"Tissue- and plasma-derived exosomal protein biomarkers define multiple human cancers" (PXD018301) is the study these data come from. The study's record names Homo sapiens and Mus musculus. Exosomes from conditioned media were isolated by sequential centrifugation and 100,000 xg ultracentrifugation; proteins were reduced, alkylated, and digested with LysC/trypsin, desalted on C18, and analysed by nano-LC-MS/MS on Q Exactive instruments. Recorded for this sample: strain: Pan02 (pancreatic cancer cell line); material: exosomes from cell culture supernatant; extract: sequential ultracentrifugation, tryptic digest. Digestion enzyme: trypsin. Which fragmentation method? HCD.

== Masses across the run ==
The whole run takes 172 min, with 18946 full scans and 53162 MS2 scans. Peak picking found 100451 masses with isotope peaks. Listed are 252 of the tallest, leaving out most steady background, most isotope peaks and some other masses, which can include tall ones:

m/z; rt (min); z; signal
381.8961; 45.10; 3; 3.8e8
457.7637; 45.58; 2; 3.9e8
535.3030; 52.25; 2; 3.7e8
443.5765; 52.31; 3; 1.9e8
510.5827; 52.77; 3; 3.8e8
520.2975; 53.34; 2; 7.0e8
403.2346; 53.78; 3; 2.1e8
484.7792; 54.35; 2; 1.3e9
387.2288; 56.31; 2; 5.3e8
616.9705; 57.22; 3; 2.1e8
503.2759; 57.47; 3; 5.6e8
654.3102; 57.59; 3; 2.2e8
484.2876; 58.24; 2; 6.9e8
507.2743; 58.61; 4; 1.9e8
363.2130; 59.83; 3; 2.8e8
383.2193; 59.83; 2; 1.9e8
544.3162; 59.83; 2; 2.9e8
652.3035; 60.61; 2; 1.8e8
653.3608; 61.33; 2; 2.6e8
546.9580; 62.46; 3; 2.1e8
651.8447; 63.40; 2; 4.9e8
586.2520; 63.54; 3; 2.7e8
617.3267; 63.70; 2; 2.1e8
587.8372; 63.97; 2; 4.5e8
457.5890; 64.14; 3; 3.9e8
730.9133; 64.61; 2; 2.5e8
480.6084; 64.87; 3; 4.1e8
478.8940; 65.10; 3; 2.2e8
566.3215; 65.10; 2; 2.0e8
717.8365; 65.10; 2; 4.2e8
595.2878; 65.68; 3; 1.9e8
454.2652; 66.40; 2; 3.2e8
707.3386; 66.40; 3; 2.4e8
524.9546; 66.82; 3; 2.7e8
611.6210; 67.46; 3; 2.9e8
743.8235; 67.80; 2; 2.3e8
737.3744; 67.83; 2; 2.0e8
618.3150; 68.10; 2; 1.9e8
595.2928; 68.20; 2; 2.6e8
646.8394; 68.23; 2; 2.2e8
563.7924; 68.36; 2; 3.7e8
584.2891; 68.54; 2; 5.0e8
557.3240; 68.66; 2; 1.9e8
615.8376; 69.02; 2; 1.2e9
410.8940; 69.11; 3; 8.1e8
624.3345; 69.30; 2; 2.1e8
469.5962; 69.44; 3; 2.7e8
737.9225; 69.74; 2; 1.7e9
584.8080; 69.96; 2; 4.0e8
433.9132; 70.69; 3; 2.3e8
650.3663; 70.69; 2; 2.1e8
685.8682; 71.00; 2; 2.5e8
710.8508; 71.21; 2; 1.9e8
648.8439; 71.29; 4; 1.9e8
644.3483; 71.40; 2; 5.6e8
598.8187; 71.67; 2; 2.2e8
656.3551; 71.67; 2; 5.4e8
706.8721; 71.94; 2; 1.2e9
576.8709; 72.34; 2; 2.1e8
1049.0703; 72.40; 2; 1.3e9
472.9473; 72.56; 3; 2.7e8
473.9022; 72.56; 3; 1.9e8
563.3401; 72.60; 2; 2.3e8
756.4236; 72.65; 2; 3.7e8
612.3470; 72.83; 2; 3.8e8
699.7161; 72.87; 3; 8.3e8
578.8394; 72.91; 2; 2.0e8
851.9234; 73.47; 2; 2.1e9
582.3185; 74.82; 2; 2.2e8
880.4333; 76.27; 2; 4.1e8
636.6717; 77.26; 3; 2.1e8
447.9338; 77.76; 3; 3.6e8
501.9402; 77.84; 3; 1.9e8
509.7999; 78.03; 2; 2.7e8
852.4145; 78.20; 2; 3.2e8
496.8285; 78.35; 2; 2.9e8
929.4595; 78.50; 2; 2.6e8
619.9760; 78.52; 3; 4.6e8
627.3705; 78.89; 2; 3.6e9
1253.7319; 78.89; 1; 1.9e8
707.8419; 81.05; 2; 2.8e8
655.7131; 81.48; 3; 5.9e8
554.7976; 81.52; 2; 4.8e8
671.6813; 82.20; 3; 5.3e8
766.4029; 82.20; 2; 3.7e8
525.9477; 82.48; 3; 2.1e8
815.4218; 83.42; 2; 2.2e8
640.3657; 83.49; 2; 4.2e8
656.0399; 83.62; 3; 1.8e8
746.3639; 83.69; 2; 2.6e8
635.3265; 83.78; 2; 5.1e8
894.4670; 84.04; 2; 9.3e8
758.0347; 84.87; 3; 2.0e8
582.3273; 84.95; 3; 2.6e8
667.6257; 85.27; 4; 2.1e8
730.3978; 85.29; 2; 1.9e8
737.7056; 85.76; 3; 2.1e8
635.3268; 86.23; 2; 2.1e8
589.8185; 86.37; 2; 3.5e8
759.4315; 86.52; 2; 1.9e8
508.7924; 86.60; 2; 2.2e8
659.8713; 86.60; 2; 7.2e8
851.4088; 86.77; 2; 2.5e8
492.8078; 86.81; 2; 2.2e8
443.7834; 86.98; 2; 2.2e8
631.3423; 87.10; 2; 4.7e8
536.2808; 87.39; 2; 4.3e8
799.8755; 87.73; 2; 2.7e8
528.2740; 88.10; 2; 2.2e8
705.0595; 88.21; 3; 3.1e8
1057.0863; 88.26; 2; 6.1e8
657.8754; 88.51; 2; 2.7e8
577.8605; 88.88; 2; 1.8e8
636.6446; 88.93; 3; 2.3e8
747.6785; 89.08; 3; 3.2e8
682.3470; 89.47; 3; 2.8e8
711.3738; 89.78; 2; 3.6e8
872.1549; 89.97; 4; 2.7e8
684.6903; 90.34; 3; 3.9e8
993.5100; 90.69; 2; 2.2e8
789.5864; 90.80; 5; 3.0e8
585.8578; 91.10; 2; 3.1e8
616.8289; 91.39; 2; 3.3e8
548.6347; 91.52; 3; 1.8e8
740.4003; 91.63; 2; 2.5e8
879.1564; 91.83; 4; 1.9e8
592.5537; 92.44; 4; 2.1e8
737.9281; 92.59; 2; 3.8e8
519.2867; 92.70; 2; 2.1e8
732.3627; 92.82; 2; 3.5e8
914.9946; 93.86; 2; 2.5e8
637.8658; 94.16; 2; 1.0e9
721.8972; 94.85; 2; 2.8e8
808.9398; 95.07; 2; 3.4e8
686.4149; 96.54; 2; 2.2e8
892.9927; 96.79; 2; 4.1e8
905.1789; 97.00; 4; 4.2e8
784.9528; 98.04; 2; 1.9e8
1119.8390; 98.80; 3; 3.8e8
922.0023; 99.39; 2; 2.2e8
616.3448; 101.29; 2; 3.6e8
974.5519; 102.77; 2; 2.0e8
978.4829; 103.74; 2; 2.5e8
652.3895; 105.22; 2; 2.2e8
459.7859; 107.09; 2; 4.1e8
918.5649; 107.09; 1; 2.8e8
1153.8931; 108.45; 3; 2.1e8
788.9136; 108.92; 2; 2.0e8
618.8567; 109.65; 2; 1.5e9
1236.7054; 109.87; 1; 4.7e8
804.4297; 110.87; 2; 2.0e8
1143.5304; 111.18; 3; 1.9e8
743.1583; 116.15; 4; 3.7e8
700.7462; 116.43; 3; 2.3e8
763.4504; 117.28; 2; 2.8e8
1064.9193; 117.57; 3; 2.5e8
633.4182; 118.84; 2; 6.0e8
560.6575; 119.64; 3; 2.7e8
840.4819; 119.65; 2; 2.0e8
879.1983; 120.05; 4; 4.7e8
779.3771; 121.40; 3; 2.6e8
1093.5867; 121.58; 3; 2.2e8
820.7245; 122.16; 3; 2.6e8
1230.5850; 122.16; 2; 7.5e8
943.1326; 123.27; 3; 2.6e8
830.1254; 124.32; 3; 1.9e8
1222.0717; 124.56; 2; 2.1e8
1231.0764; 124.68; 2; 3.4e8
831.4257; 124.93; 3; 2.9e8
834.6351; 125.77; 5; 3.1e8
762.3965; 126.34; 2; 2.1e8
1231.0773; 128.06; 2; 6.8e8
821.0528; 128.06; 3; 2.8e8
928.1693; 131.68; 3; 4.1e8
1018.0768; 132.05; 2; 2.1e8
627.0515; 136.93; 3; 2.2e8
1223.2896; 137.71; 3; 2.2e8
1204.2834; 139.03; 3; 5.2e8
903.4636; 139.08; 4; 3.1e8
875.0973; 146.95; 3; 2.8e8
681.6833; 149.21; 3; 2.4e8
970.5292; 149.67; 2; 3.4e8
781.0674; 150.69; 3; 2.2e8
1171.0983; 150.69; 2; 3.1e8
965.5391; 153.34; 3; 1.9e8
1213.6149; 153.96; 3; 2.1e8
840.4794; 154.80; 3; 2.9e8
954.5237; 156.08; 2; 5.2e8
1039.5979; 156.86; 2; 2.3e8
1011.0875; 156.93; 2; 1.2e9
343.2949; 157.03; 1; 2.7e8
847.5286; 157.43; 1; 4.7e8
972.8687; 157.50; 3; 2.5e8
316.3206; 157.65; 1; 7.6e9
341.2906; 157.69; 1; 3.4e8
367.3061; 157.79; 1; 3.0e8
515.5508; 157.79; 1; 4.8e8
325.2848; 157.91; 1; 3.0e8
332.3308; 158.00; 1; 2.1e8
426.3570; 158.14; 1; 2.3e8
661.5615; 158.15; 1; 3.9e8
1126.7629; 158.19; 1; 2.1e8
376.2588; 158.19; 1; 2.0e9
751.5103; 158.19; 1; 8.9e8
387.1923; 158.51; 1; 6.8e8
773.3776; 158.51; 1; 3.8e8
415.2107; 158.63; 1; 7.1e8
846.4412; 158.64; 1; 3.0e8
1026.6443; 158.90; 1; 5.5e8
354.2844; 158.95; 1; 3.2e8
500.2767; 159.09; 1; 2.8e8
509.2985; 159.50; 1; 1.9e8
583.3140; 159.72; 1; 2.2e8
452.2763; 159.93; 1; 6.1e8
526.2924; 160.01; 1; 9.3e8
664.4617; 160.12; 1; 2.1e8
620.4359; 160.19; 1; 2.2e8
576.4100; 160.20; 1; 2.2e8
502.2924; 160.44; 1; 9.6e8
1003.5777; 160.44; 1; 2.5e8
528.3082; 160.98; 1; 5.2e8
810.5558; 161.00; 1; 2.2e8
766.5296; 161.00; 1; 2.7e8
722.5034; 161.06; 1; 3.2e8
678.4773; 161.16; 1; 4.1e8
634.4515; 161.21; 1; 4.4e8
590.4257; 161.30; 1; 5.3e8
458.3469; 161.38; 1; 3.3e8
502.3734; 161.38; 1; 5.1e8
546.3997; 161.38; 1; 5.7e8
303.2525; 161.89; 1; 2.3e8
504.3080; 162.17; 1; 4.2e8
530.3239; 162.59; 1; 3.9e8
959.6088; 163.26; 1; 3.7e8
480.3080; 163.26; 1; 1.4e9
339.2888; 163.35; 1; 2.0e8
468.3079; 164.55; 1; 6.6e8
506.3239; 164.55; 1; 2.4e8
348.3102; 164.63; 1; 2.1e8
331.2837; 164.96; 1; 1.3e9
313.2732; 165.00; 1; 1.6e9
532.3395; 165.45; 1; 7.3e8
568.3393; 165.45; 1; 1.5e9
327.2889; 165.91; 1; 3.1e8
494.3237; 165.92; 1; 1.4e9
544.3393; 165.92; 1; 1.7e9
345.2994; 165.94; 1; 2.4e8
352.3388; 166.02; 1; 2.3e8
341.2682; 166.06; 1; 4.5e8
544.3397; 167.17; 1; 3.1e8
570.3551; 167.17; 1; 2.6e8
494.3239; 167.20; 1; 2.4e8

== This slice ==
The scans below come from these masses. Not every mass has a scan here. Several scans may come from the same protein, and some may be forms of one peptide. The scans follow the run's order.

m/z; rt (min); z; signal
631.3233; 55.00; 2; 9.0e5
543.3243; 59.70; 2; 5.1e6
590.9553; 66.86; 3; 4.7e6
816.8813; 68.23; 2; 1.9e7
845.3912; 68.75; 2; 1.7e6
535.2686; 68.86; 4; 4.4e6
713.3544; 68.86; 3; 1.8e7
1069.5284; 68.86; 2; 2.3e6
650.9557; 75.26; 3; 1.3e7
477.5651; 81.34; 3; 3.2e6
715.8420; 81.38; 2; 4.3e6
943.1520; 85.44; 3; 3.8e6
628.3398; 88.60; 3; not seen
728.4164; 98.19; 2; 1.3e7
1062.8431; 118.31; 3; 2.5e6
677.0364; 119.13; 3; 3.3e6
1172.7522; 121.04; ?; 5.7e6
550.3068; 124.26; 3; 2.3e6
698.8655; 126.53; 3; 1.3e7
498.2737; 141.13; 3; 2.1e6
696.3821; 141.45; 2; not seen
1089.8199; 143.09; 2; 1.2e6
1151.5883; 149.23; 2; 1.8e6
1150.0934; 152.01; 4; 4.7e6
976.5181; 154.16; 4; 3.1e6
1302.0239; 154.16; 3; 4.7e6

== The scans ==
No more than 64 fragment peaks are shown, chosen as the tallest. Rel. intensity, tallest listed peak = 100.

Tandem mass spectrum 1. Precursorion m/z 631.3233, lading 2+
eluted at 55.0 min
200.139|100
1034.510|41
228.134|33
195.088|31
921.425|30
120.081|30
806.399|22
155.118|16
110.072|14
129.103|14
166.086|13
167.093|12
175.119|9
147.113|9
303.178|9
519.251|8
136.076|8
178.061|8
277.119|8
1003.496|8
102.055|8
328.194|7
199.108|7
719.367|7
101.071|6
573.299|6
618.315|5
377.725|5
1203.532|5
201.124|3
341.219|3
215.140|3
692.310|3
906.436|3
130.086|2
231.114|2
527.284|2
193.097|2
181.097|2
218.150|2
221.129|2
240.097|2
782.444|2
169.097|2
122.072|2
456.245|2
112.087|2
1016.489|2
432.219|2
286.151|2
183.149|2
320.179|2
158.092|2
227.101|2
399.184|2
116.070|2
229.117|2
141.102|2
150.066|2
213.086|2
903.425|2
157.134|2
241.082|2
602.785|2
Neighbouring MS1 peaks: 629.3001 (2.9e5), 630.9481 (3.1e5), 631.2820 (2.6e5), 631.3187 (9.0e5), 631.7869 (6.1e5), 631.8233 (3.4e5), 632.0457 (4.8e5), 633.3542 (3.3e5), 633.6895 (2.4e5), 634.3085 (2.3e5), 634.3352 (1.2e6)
Peak labels: Imm-Q 101.07, Imm-E 102.06, Imm-R-NH3 112.09, y1-NH3 158.09, y1 175.12, a2 200.14, int. TV 201.12, b2 228.13, int. ID 229.12, y2-NH3 286.15, y2 303.18, b3 341.22, y3 432.22, b4 456.25, y4 519.25, y5 618.32, y6 719.37, y7 806.40, y8 921.43, y9 1034.51
Call: (cam)-GIIDSTVSEQR
P(correct): 65%
Competing matches: another sequence or form (prob. 35%)
From: Plasma membrane calcium-transporting ATPase 1 (Atp2b1, G5E829), if the peptide is right

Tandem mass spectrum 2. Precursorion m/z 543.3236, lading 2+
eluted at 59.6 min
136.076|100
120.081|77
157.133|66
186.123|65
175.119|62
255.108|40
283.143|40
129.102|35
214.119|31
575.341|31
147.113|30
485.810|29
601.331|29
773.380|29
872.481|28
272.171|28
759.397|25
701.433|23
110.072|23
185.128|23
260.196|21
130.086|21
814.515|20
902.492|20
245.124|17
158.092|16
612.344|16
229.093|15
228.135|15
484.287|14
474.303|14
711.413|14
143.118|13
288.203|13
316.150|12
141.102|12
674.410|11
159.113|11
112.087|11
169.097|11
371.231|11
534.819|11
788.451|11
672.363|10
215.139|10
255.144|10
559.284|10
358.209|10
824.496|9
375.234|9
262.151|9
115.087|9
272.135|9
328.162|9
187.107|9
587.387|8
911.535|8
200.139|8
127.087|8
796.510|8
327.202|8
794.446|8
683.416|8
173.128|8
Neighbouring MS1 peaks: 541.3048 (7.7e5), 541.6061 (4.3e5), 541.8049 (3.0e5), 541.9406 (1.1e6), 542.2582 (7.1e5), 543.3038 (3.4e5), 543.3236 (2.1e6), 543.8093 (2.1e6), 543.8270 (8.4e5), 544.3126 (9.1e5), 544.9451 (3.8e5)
Peak labels: Imm-R-NH3 112.09, y1-NH3 158.09, y1 175.12, y2-NH3 245.12, b2-NH3 255.11, y2 262.15, b2 272.14, int. NIV 327.20, y3-NH3 358.21, y3 375.23, y4 474.30, y8²⁺ 485.81, y5 587.39, b5 612.34, y6-H2O 683.42, y6 701.43, b6 711.41, y7-H2O 796.51, y7 814.52, b7 824.50, b8 911.54
Call: DRINIVLSR
P(correct): 90%
Competing matches: DRINLVLSR (prob. 5%)
The sequence fits with Ile and with Leu.
From: Dihydrofolate reductase (Dhfr, P00375) (or a close relative)

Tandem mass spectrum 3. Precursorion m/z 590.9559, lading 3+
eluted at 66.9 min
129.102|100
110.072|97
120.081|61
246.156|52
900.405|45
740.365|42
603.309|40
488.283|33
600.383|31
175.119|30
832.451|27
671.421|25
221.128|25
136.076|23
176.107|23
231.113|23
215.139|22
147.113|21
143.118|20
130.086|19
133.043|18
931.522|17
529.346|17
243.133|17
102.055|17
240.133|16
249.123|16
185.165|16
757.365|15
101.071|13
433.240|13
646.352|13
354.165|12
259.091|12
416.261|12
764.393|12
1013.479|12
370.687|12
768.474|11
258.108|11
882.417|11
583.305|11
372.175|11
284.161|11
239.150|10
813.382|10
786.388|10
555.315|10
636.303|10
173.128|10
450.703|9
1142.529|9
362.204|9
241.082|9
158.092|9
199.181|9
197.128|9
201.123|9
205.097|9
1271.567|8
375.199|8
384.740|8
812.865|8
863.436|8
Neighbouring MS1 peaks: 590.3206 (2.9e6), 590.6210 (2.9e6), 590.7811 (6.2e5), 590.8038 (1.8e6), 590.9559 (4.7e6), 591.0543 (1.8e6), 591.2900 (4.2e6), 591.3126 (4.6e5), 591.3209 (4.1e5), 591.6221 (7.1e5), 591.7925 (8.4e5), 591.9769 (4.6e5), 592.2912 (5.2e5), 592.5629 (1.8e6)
Peak labels: Imm-Q 101.07, Imm-E 102.06, Imm-H 110.07, b2-H2O²⁺ 120.08, Imm-C(cam) 133.04, y1-NH3 158.09, y1 175.12, int. EL-CO 215.14, b2-H2O 239.15, b2-NH3 240.13, int. EE-H2O 241.08, int. EL 243.13, y2 246.16, int. QE 258.11, int. EE 259.09, int. ELE-H2O 354.17, y6²⁺ 370.69, int. ELE 372.18, y3 375.20, y7²⁺ 450.70, y4 488.28, y5 603.31, y6 740.37, b6 757.37, y13-NH3²⁺ 812.87, y7 900.41, y8 1013.48, y9 1142.53, y10 1271.57
Call: KQELEEIC(cam)HDLEAR picked at isotope +1
P(correct): 90%
From: Myosin-9 (Myh9, Q8VDD5)

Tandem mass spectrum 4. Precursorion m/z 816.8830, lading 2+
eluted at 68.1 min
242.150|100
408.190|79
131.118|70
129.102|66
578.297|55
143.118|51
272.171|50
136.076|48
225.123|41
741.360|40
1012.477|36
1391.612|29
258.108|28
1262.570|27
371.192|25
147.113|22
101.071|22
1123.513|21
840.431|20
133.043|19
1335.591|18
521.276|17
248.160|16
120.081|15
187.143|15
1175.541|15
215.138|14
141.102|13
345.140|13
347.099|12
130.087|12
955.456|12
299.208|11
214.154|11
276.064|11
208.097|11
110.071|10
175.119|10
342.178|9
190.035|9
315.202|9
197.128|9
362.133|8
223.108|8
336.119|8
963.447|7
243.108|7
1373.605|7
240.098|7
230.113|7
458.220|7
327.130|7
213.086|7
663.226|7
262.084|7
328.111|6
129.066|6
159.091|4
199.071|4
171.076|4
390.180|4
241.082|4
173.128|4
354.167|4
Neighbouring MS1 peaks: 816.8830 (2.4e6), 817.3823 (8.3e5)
Peak labels: Imm-Q 101.07, y1-H2O 129.10, y1-NH3 130.09, Imm-C(cam) 133.04, Imm-Y 136.08, y1 147.11, a2 214.15, b2-NH3 225.12, int. QE-CO 230.11, int. QE-H2O 240.10, b2 242.15, y2 248.16, int. QE 258.11, int. C(cam)T 262.08, int. QES-H2O 327.13, int. YGD 336.12, int. QES 345.14, b3-NH3 354.17, b3 371.19, y3-H2O 390.18, y3 408.19, b4 458.22, y4 521.28, y5 578.30, y6 741.36, y7 840.43, y8 955.46, y9 1012.48, y10 1175.54, y11 1262.57, y12-H2O 1373.61, y12 1391.61
Call: IQESYGDVYGIC(cam)TK
P(correct): 99%
From: Plasma membrane calcium-transporting ATPase 1 (Atp2b1, G5E829)

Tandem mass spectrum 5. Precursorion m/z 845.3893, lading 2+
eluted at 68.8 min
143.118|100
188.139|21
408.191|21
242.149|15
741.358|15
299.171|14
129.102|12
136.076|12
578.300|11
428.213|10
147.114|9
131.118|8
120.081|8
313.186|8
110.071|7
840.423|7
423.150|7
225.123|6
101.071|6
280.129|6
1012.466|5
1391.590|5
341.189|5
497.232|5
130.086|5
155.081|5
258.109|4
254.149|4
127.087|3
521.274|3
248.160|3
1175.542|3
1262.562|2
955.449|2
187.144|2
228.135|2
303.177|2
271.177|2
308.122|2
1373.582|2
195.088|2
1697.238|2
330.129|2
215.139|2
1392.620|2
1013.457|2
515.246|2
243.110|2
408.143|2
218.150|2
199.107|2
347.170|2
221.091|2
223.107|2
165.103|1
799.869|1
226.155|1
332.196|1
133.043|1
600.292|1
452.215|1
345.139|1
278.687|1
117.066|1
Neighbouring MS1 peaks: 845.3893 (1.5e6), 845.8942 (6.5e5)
Against scan 4, this peptide measures about 57.01 Da heavier. Shared peaks include that scan's y5, y6, y7, y8, y9, y10, y11 and y12. Moved by the same mass: scan 4's b2 to 299.17, b3 to 428.21.
Peak labels: Imm-Q 101.07, y1-H2O 129.10, y1-NH3 130.09, Imm-C(cam) 133.04, Imm-Y 136.08, a1 143.12, y1 147.11, int. YG 221.09, y2 248.16, int. QE 258.11, a2 271.18, b2 299.17, int. SYG 308.12, int. QES 345.14, y3 408.19, int. SYGD 423.15, b3 428.21, b4-H2O 497.23, b4 515.25, y4 521.27, y5 578.30, y6 741.36, y7 840.42, y8 955.45, y9 1012.47, y10 1175.54, y11 1262.56, y12-H2O 1373.58, y12 1391.59
Call: (cam)-IQESYGDVYGIC(cam)TK
P(correct): 65%
Competing matches: another sequence or form (prob. 35%)
From: Plasma membrane calcium-transporting ATPase 1 (Atp2b1, G5E829), if the peptide is right

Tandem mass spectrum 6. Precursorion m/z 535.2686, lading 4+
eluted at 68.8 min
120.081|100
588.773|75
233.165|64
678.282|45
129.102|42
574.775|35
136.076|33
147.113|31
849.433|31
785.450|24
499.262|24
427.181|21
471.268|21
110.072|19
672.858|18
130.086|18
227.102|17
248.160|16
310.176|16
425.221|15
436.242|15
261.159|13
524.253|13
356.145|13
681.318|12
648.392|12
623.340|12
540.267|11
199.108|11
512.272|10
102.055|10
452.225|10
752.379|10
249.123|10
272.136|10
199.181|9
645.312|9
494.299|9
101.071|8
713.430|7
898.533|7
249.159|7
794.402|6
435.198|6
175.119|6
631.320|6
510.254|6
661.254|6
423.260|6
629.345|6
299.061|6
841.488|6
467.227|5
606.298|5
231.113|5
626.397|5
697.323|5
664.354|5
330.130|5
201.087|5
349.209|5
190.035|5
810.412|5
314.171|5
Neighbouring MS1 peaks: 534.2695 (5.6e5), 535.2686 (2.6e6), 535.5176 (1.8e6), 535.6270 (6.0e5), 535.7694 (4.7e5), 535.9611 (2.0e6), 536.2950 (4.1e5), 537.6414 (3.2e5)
Peak labels: Imm-Q 101.07, Imm-E 102.06, y1-H2O 129.10, y1-NH3 130.09, Imm-Y 136.08, y1 147.11, b2 272.14, y2 310.18, int. EAL 314.17, int. EEA 330.13, int. PEE 356.15, y3 423.26, y7²⁺ 425.22, int. PEEA 427.18, b3 435.20, b7²⁺ 467.23, y4 494.30, int. QDVR 499.26, b8²⁺ 524.25, int. PEEAL 540.27, b9²⁺ 588.77, y5 623.34, b10²⁺ 645.31, b5-NH3 661.25, b5 678.28, y6 752.38, y7 849.43
Call: RDYQDVRNEIPEEALYK
P(correct): 99%
From: Plasma membrane calcium-transporting ATPase 1 (Atp2b1, G5E829)
Apparently also in the isolation window: LFSGSNTLHLVSTTK, 3+, precursor 535.63. Ions: y2 248.16, b2 261.16, y3 349.21, y4 436.24, y6 648.39, y7 785.45, y8 898.53

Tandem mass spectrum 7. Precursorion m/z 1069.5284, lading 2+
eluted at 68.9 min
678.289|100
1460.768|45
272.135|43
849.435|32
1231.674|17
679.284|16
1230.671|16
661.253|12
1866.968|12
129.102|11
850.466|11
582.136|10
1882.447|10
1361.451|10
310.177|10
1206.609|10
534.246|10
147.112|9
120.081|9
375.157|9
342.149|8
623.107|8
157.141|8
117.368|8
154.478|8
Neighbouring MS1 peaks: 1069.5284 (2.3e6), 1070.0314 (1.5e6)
Same neutral mass as scan 6, in a different charge state and at about the same time. Shared peaks include scan 6's b2, b5, y1, y2 and y7.
Peak labels: y1-H2O 129.10, y1 147.11, b2 272.14, y2 310.18, b5-NH3 661.25, b5 678.29, y7 849.44, y12 1460.77
Call: RDYQDVRNEIPEEALYK
P(correct): 90%
From: Plasma membrane calcium-transporting ATPase 1 (Atp2b1, G5E829)

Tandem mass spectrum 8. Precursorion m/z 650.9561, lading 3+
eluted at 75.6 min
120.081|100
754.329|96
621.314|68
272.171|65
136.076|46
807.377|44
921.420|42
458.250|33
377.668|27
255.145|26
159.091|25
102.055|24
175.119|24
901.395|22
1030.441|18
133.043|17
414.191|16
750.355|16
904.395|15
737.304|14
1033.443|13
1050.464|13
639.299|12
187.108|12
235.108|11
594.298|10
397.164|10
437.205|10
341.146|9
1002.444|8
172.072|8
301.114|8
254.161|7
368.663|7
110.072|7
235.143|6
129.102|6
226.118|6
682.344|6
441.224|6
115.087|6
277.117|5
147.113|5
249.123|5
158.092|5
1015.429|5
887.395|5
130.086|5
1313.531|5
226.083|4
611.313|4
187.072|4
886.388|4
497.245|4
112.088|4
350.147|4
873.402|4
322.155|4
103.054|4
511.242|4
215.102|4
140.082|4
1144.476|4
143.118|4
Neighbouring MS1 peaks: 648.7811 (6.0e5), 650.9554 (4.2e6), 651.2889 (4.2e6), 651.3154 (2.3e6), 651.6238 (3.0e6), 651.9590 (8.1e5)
Peak labels: no ion series assigned
Call: no reliable match

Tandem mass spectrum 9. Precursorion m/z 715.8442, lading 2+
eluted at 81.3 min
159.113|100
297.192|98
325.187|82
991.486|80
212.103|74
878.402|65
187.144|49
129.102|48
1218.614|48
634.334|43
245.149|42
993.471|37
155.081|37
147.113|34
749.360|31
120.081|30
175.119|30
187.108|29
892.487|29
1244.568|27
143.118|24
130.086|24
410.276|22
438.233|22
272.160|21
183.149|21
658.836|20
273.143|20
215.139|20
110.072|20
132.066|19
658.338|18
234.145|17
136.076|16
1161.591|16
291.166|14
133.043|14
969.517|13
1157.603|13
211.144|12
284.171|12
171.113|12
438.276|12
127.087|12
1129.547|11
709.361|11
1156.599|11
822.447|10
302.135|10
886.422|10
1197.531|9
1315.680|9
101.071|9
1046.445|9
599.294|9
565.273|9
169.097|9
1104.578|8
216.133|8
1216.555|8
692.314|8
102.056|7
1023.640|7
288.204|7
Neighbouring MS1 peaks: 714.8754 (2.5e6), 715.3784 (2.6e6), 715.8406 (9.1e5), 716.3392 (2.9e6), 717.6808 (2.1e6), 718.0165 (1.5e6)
Peak labels: Imm-F 120.08, y1-H2O 129.10, y1-NH3 130.09, Imm-C(cam) 133.04, y1 147.11, a2 159.11, b2-H2O 169.10, b2 187.11, y2-H2O 216.13, y2 234.15, y3 291.17, b3 302.14, y4 438.23, y9²⁺ 565.27, y6 709.36, y7 822.45, y8 969.52, y9 1129.55, b10 1197.53, y10 1244.57
Call: SVDC(cam)FLRDFGSK
P(correct): 90%
From: Syntaxin-binding protein 3 (Stxbp3, Q60770)
Apparently also in the isolation window: IPGGIIEDSC(cam)VLR, 2+, precursor 714.88. Ions: y1 175.12, b2 211.14, y2 288.20, b4 325.19, y5 634.33, y6 749.36, y7 878.40, y8 991.49, y9 1104.58, y10 1161.59, y11 1218.61

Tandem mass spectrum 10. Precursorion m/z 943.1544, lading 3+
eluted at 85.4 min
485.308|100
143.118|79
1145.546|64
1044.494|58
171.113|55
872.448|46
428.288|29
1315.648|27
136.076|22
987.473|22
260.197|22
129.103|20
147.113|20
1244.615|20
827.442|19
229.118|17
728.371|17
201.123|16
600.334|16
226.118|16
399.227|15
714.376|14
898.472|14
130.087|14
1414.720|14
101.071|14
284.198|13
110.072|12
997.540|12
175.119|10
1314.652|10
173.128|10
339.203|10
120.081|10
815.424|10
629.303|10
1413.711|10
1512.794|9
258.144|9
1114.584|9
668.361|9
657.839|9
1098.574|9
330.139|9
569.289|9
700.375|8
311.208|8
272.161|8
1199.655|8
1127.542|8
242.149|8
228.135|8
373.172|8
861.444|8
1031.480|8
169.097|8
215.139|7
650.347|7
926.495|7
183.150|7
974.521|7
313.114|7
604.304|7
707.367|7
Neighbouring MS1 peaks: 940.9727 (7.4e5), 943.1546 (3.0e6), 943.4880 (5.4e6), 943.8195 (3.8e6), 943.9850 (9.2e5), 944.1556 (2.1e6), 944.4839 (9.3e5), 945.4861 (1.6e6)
Peak labels: Imm-Q 101.07, y1-H2O 129.10, y1-NH3 130.09, a2 143.12, y1 147.11, int. PA 169.10, b2 171.11, int. TV-CO 173.13, int. TV 201.12, int. GPA 226.12, int. QV 228.14, int. ID 229.12, int. VTG 258.14, y2 260.20, int. AVT 272.16, b3 284.20, int. GPAL 339.20, int. VTGD 373.17, b4 399.23, y4 428.29, y5 485.31, b6-H2O 569.29, y6 600.33, b12²⁺ 657.84, b7-H2O 668.36, b13²⁺ 707.37, y7 714.38, y8 815.42, y9 872.45, y10 987.47, y11 1044.49, y12-H2O 1127.54, y12 1145.55, y13 1244.62, b12 1314.65, y14 1315.65, y15 1414.72, b14 1512.79
Call: GIIDSTVSEQRQVVAVTGDGTNDGPALK
P(correct): 99%
From: Plasma membrane calcium-transporting ATPase 1 (Atp2b1, G5E829)

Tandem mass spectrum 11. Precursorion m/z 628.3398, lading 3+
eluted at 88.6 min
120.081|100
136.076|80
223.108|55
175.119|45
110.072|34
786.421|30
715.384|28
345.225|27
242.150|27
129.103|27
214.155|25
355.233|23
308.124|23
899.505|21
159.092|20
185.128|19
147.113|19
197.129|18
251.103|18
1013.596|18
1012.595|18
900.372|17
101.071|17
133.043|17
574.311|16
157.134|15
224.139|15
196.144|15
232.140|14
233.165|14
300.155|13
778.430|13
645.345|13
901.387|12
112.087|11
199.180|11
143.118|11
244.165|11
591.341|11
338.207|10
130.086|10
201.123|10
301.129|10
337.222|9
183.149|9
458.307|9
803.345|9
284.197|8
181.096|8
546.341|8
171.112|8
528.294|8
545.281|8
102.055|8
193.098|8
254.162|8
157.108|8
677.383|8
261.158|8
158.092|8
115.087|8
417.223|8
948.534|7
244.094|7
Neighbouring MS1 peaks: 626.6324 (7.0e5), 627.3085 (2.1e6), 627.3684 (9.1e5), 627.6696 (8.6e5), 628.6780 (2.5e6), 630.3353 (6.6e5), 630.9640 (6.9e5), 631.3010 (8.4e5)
Peak labels: Imm-R-NH3 112.09, Imm-C(cam) 133.04, Imm-Y 136.08, y1-H2O 157.11, y1-NH3 158.09, y1 175.12, b4 546.34, y4-NH3 574.31, y4 591.34, y5-NH3 645.35, b5 677.38, b6 778.43, b8 948.53
Call: RLYIMTLGC(cam)LAPYRR
P(correct): 90%
From: N-alpha-acetyltransferase 50 (Naa50, Q6PGB6)

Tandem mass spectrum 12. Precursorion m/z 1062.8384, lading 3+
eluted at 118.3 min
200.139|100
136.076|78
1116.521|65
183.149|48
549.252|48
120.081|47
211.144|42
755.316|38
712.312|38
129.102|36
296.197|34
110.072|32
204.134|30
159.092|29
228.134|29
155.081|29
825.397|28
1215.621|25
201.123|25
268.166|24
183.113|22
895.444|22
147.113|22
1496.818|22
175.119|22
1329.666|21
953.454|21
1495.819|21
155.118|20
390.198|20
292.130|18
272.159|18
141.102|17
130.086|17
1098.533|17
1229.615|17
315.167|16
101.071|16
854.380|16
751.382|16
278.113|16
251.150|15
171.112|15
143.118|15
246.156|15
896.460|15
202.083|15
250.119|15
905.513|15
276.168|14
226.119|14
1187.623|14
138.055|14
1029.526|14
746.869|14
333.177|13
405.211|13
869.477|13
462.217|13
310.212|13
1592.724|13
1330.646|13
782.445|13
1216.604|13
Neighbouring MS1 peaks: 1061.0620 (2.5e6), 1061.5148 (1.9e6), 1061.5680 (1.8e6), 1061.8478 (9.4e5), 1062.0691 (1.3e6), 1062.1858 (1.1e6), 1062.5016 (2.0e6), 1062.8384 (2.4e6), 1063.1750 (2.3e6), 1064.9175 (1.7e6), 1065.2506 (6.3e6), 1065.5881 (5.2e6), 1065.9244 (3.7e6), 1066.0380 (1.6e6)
Peak labels: Imm-Q 101.07, Imm-F 120.08, y1-H2O 129.10, y1-NH3 130.09, Imm-Y 136.08, a2 143.12, y1 147.11, b2 171.11, y2 204.13, y3-H2O 315.17, y3 333.18, int. IYQ 405.21, y4 462.22, y5 549.25, y6 712.31, b13²⁺ 746.87, b7 782.45, y7 825.40, b8 869.48, y8 953.45, b9 1029.53, b10-H2O 1098.53, y9 1116.52, a11 1187.62, b11 1215.62, y10 1229.62, b12 1329.67, y13 1592.72
Call: GLVLRNESC(cam)SVNYTTDFIYQLYSEEGK picked at isotope +1
P(correct): 90%
Competing matches: GLVLRNESC(cam)SVN(deam)YTTDFIYQLYSEEGK (prob. 10%)
Either deamidation, or the instrument picked a heavier isotope.
From: ATP-dependent 6-phosphofructokinase, platelet type (Pfkp, Q9WUA3)

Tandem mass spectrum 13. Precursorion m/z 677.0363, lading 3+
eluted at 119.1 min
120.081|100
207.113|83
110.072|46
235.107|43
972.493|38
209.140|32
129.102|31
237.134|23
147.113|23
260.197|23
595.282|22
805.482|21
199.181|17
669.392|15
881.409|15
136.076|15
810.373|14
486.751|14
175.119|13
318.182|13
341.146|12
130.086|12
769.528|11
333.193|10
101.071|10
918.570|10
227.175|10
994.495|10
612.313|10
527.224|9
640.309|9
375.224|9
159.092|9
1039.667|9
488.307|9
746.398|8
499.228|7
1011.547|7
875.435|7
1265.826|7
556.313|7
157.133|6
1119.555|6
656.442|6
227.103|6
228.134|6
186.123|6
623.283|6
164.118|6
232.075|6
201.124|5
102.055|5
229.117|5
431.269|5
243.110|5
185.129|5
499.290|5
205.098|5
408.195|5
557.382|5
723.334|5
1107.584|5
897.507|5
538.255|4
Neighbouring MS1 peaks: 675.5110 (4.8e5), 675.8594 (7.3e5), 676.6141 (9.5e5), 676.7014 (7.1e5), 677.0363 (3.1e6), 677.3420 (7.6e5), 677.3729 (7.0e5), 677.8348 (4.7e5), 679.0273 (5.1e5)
Peak labels: Imm-E 102.06, Imm-H 110.07, Imm-F 120.08, y1-H2O 129.10, y1-NH3 130.09, y1 147.11, a2 209.14, b2 237.13, y2 260.20, int. LGF 318.18, y3 375.22, b4 408.20, y4 488.31, b9²⁺ 499.23, b11²⁺ 612.31, y7 805.48, y8 918.57
Call: HVGNKTEC(cam)ALLGFLLDLK picked at isotope +1
P(correct): 99%
From: Plasma membrane calcium-transporting ATPase 1 (Atp2b1, G5E829)

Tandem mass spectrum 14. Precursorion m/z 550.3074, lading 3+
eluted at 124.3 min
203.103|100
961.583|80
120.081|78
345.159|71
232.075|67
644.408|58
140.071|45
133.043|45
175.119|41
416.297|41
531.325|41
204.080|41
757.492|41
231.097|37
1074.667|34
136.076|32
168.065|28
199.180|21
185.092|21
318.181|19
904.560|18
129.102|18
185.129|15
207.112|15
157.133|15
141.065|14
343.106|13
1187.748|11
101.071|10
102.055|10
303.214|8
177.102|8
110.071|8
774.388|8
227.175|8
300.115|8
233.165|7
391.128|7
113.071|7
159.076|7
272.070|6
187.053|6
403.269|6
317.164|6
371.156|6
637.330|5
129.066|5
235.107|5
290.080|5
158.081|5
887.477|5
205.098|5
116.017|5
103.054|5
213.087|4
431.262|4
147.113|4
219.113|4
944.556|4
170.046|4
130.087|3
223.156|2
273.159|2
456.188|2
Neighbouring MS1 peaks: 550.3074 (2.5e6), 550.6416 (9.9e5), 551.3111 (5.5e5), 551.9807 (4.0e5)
Peak labels: Imm-E 102.06, Imm-F 120.08, Imm-C(cam) 133.04, int. AL-CO 157.13, y1 175.12, int. GF-CO 177.10, int. AL 185.13, int. LL-CO 199.18, a2 203.10, int. C(cam)A-CO 204.08, int. GF 205.10, b2-H2O 213.09, int. LL 227.18, b2 231.10, int. C(cam)A 232.08, int. EC(cam)-H2O 272.07, int. EC(cam) 290.08, y2 303.21, int. LGF 318.18, int. C(cam)AL 345.16, b3 391.13, y3 416.30, int. LLGF 431.26, y4 531.33, y5 644.41, y6 757.49, y7 904.56, y8-NH3 944.56, y8 961.58, y9 1074.67, y10 1187.75
Call: TEC(cam)ALLGFLLDLKR
P(correct): 99%
From: Plasma membrane calcium-transporting ATPase 1 (Atp2b1, G5E829)

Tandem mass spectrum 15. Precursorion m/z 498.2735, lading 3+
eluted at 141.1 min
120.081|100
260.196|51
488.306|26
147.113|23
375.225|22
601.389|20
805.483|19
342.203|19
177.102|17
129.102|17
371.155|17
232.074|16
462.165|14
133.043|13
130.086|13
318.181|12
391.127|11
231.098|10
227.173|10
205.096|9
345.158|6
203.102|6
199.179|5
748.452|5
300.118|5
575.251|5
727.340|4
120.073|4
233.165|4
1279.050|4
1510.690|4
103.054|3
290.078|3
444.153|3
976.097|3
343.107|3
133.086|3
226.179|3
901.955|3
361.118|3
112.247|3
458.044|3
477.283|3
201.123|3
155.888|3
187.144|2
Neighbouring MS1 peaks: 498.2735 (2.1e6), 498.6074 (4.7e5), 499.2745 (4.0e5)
Compared with scan 14, the neutral mass is about 156.10 Da lighter. The peaks in common include that scan's b2 and b3. Shifted by that mass: that scan's y2 to 147.11 (y1 here), y3 to 260.20 (y2 here), y4 to 375.23 (y3 here), y5 to 488.31 (y4 here), y6 to 601.39 (y5 here).
Peak labels: Imm-F 120.08, y1-H2O 129.10, y1-NH3 130.09, Imm-C(cam) 133.04, y1 147.11, int. GF-CO 177.10, int. LL-CO 199.18, a2 203.10, int. GF 205.10, int. LL 227.17, b2 231.10, int. C(cam)A 232.07, y2 260.20, int. EC(cam) 290.08, int. LGF 318.18, int. LLD 342.20, int. EC(cam)A-H2O 343.11, int. C(cam)AL 345.16, int. EC(cam)A 361.12, y3 375.23, b3 391.13, b4-H2O 444.15, b4 462.17, y4 488.31, b5 575.25, y5 601.39, b7-H2O 727.34, y6 748.45, y7 805.48
Call: TEC(cam)ALLGFLLDLK
P(correct): 99%
From: Plasma membrane calcium-transporting ATPase 1 (Atp2b1, G5E829)

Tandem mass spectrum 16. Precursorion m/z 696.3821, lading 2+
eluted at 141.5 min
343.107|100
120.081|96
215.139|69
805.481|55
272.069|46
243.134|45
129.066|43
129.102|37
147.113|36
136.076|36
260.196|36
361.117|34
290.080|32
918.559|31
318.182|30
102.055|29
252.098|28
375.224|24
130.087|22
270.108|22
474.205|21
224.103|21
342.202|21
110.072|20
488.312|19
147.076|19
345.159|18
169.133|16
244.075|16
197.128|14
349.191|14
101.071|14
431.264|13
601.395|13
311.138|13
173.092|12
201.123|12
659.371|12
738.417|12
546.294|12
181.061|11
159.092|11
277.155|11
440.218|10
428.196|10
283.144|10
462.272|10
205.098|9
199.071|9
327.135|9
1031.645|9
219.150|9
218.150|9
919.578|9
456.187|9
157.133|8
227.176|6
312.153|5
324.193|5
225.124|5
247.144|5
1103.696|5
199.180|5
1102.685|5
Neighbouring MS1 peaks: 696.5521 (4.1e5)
Compared with scan 15, this peptide measures about 101.05 Da lighter. Shared peaks include that scan's y1, y2, y3, y4, y5 and y7. Moved by the same mass: that scan's b3 to 290.08 (b2 here), b4 to 361.12 (b3 here), b5 to 474.21 (b4 here).
Peak labels: a1 102.06, Imm-F 120.08, y1-H2O 129.10, y1-NH3 130.09, y1 147.11, int. LL-CO 199.18, int. GF 205.10, int. LL 227.18, y2 260.20, b2-H2O 272.07, b2 290.08, int. LGF 318.18, int. LLD 342.20, b3-H2O 343.11, int. C(cam)AL 345.16, b3 361.12, y3 375.22, int. LLGF 431.26, b4-H2O 456.19, b4 474.21, y4 488.31, y5 601.40, y7 805.48, y8 918.56, y9 1031.65, y10 1102.69, y10 isotope 1103.70
Call: EC(cam)ALLGFLLDLK
P(correct): 99%
From: Plasma membrane calcium-transporting ATPase 1 (Atp2b1, G5E829)

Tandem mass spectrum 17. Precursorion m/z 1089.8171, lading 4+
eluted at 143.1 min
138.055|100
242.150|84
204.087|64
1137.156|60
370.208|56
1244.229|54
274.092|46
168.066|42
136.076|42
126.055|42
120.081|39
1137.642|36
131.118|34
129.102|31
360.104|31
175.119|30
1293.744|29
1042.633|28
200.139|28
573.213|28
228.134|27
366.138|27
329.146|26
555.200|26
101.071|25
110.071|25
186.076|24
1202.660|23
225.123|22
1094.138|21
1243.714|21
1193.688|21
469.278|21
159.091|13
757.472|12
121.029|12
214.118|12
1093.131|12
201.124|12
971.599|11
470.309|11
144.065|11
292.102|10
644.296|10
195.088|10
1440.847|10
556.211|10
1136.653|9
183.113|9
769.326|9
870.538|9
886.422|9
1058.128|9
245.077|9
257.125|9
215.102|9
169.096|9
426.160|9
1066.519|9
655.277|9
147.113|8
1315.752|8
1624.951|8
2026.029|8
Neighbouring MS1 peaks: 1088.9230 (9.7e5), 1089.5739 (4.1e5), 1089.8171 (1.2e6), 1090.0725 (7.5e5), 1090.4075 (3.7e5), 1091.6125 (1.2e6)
Peak labels: Imm-Q 101.07, Imm-H 110.07, Imm-F 120.08, y1-H2O 129.10, y1 147.11, y3-NH3²⁺ 200.14, b2-NH3 225.12, b2 242.15, b3 370.21, b4 469.28, y6 757.47, y7 870.54, y8 971.60, y9 1042.63, y10 1202.66, y11 1315.75
Call: LQQVLQMESHIQSTSDRIQFNDLQSLLC(cam)ATLQNVLRK picked at isotope +1
P(correct): 40%
Competing matches: LQQVLQMESHIQSTSDRIQFN(deam)DLQSLLC(cam)ATLQNVLRK (prob. 25%); LQQVLQ(deam)MESHIQSTSDRIQFNDLQSLLC(cam)ATLQNVLRK (prob. 5%); LQQVLQMESHIQ(deam)STSDRIQFNDLQSLLC(cam)ATLQNVLRK (prob. 5%); another sequence or form (prob. 25%)
Either deamidation, or the instrument picked a heavier isotope.
From: Importin subunit beta-1 (Kpnb1, P70168), if the peptide is right

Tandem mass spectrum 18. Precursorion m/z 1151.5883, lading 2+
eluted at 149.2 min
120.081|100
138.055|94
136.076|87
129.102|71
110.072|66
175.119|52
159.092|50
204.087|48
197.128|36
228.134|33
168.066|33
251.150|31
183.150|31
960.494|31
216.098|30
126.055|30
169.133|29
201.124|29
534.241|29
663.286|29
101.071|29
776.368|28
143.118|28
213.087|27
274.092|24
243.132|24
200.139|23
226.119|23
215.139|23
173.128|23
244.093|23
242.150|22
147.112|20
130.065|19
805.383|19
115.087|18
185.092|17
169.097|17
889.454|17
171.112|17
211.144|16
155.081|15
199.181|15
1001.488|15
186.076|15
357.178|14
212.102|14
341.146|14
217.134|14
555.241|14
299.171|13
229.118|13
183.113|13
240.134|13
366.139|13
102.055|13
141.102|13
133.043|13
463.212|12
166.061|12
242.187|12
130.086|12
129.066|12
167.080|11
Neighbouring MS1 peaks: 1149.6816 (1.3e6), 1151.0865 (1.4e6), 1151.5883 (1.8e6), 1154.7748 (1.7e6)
Peak labels: no ion series assigned
Call: no confident match

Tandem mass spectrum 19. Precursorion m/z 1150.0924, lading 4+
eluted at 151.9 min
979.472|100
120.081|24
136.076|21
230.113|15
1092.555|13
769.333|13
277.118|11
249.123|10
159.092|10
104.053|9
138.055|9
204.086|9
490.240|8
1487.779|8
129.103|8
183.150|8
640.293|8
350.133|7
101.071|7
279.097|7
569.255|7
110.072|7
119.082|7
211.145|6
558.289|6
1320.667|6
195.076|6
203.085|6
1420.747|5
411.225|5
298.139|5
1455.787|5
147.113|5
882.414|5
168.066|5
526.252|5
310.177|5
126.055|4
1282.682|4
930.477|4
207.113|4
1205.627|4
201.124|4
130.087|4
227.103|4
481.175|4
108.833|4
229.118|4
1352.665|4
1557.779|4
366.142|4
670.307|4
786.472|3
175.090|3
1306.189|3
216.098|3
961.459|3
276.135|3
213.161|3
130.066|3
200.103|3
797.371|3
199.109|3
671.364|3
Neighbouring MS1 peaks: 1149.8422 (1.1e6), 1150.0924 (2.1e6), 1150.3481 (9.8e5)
Peak labels: Imm-Q 101.07, Imm-M 104.05, Imm-H 110.07, Imm-F 120.08, y1-H2O 129.10, y1-NH3 130.09, Imm-Y 136.08, y1 147.11, int. AM-CO 175.09, int. LP-CO 183.15, int. QA 200.10, int. TV 201.12, int. AM 203.09, int. LP 211.15, int. VL 213.16, int. QS 216.10, int. ID 229.12, b2 230.11, int. TF 249.12, int. FQ 276.14, int. YD 279.10, y2 310.18, int. AYD 350.13, y3 411.23, int. MAYD 481.18, y8²⁺ 490.24, y4 526.25, b5 558.29, int. PIEND 569.26, y5 640.29, int. PIENDT 670.31, b6 671.36, y6 769.33, y7 882.41, y8-H2O 961.46, y8 979.47, y9 1092.56, y10 1205.63, b23²⁺ 1282.68, y11 1320.67, b26²⁺ 1455.79, b13 1487.78
Call: TQSQLLIIDRGFDPVSTVLHELTFQAMAYDLLPIENDTYK picked at isotope +2
P(correct): 85%
Competing matches: another sequence or form (prob. 15%)
From: Syntaxin-binding protein 3 (Stxbp3, Q60770)

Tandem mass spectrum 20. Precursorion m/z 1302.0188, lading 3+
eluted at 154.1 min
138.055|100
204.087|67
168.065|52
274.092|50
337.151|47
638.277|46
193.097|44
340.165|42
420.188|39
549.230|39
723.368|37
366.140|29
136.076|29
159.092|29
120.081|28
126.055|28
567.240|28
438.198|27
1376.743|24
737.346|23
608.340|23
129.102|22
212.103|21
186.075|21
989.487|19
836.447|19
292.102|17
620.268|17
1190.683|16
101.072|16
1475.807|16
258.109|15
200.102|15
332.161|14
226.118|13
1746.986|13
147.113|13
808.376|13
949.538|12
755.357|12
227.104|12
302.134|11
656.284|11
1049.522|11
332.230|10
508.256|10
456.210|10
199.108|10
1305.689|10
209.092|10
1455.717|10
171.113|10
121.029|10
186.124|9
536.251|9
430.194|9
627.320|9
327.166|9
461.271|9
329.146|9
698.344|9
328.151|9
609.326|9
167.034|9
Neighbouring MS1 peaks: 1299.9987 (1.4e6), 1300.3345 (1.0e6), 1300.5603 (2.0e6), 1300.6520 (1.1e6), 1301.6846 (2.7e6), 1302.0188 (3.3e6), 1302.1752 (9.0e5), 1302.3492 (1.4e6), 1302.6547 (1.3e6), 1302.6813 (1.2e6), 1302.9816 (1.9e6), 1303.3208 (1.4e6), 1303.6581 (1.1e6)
Peak labels: Imm-Q 101.07, Imm-F 120.08, y1-H2O 129.10, Imm-Y 136.08, y1 147.11, a2 199.11, b2-H2O 209.09, b2 227.10, int. TEA 302.13, a3 327.17, int. AQE 329.15, y3 332.23, b3-H2O 337.15, int. QTEA 430.19, b4-H2O 438.20, b4 456.21, y4 461.27, b5-H2O 567.24, y5 608.34, b6-H2O 638.28, b6 656.28, y6 723.37, b7-H2O 737.35, b7 755.36, b8-H2O 808.38, y7 836.45, y8 949.54, b10-H2O 1049.52, y10 1190.68, y11 1305.69, y12 1376.74, y13 1475.81, y16 1746.99
Call: EPQTEAVAQLAQELYNSGLLGTLVADLQLIDFEGKK picked at isotope +2
P(correct): 80%
Competing matches: EPQTEAVAQLAQELYN(deam)SGLLGTLVADLQLIDFEGKK picked at isotope +1 (prob. 5%)
Either deamidation, or the instrument picked a heavier isotope.
From: Calcium-binding protein 39 (Cab39, Q06138)

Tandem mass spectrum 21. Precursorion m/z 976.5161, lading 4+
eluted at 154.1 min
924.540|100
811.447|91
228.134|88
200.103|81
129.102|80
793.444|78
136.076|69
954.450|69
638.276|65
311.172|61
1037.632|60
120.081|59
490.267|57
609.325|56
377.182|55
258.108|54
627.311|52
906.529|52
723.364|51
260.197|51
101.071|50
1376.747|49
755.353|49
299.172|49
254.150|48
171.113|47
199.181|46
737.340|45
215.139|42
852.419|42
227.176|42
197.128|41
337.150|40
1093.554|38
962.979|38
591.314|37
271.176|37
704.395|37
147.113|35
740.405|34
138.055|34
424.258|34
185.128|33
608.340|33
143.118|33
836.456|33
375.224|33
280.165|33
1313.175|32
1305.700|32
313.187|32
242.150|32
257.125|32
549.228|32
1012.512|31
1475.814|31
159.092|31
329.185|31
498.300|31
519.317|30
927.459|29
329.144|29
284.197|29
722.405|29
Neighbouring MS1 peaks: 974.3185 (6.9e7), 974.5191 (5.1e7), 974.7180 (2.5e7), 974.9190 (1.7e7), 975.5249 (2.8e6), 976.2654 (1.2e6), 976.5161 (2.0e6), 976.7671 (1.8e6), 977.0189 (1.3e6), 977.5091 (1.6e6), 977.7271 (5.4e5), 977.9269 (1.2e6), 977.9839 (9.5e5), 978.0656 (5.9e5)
Peak labels: Imm-Q 101.07, Imm-F 120.08, y1-H2O 129.10, Imm-Y 136.08, y1 147.11, int. AVA 242.15, int. GLL 284.20, int. VAQ 299.17, int. AQL 313.19, int. AQE 329.14, b3-H2O 337.15, y5-NH3 591.31, y5 608.34, b6-H2O 638.28, y6 723.36, b7-H2O 737.34, b7 755.35, y7 836.46, b9 954.45, y11 1305.70, y12 1376.75, y13 1475.81
Call: EPQTEAVAQLAQELYNSGLLGTLVADLQLIDFEGKK picked at isotope +1
P(correct): 85%
Competing matches: another sequence or form (prob. 15%)
From: Calcium-binding protein 39 (Cab39, Q06138)

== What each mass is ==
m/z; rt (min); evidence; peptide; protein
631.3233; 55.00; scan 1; (cam)-GIIDSTVSEQR (uncertain); Atp2b1, if the peptide is right
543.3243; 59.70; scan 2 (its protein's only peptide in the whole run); DRINIVLSR; Dhfr (or a close relative) (rests on one peptide)
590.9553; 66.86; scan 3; KQELEEIC(cam)HDLEAR picked at isotope +1; Myh9
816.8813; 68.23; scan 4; IQESYGDVYGIC(cam)TK; Atp2b1
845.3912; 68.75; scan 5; (cam)-IQESYGDVYGIC(cam)TK (uncertain); Atp2b1, if the peptide is right
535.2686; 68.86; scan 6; RDYQDVRNEIPEEALYK; Atp2b1
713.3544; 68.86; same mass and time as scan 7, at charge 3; RDYQDVRNEIPEEALYK; Atp2b1
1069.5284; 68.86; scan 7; RDYQDVRNEIPEEALYK; Atp2b1
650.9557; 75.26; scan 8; no label; -
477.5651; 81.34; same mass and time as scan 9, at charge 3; SVDC(cam)FLRDFGSK; Stxbp3
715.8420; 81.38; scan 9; SVDC(cam)FLRDFGSK; Stxbp3
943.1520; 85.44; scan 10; GIIDSTVSEQRQVVAVTGDGTNDGPALK; Atp2b1
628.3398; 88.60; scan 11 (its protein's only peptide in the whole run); RLYIMTLGC(cam)LAPYRR; Naa50 (rests on one peptide)
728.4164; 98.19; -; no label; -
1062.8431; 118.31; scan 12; GLVLRNESC(cam)SVNYTTDFIYQLYSEEGK picked at isotope +1; Pfkp
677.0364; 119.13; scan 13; HVGNKTEC(cam)ALLGFLLDLK picked at isotope +1; Atp2b1
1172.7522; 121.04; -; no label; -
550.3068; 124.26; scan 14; TEC(cam)ALLGFLLDLKR; Atp2b1
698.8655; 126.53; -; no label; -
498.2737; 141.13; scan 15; TEC(cam)ALLGFLLDLK; Atp2b1
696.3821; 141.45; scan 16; EC(cam)ALLGFLLDLK; Atp2b1
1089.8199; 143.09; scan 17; LQQVLQMESHIQSTSDRIQFNDLQSLLC(cam)ATLQNVLRK picked at isotope +1 (only a guess); Kpnb1, if the peptide is right
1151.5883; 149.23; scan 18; no label; -
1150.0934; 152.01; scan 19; TQSQLLIIDRGFDPVSTVLHELTFQAMAYDLLPIENDTYK picked at isotope +2; Stxbp3
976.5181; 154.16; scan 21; EPQTEAVAQLAQELYNSGLLGTLVADLQLIDFEGKK picked at isotope +1; Cab39
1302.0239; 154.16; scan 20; EPQTEAVAQLAQELYNSGLLGTLVADLQLIDFEGKK picked at isotope +2 (uncertain); Cab39

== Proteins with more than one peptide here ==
- Scans 4, 6, 7, 10, 13, 14, 15 and 16: 7 peptides of Plasma membrane calcium-transporting ATPase 1 (Atp2b1, G5E829). These scans cover residues 49-62, 540-574 and 779-806 of its 1220 residues. Scans 1 and 5 may belong here too.
- Scans 9 and 19: 2 peptides of Syntaxin-binding protein 3 (Stxbp3, Q60770). These scans cover residues 87-98 and 231-270 of its 592 residues.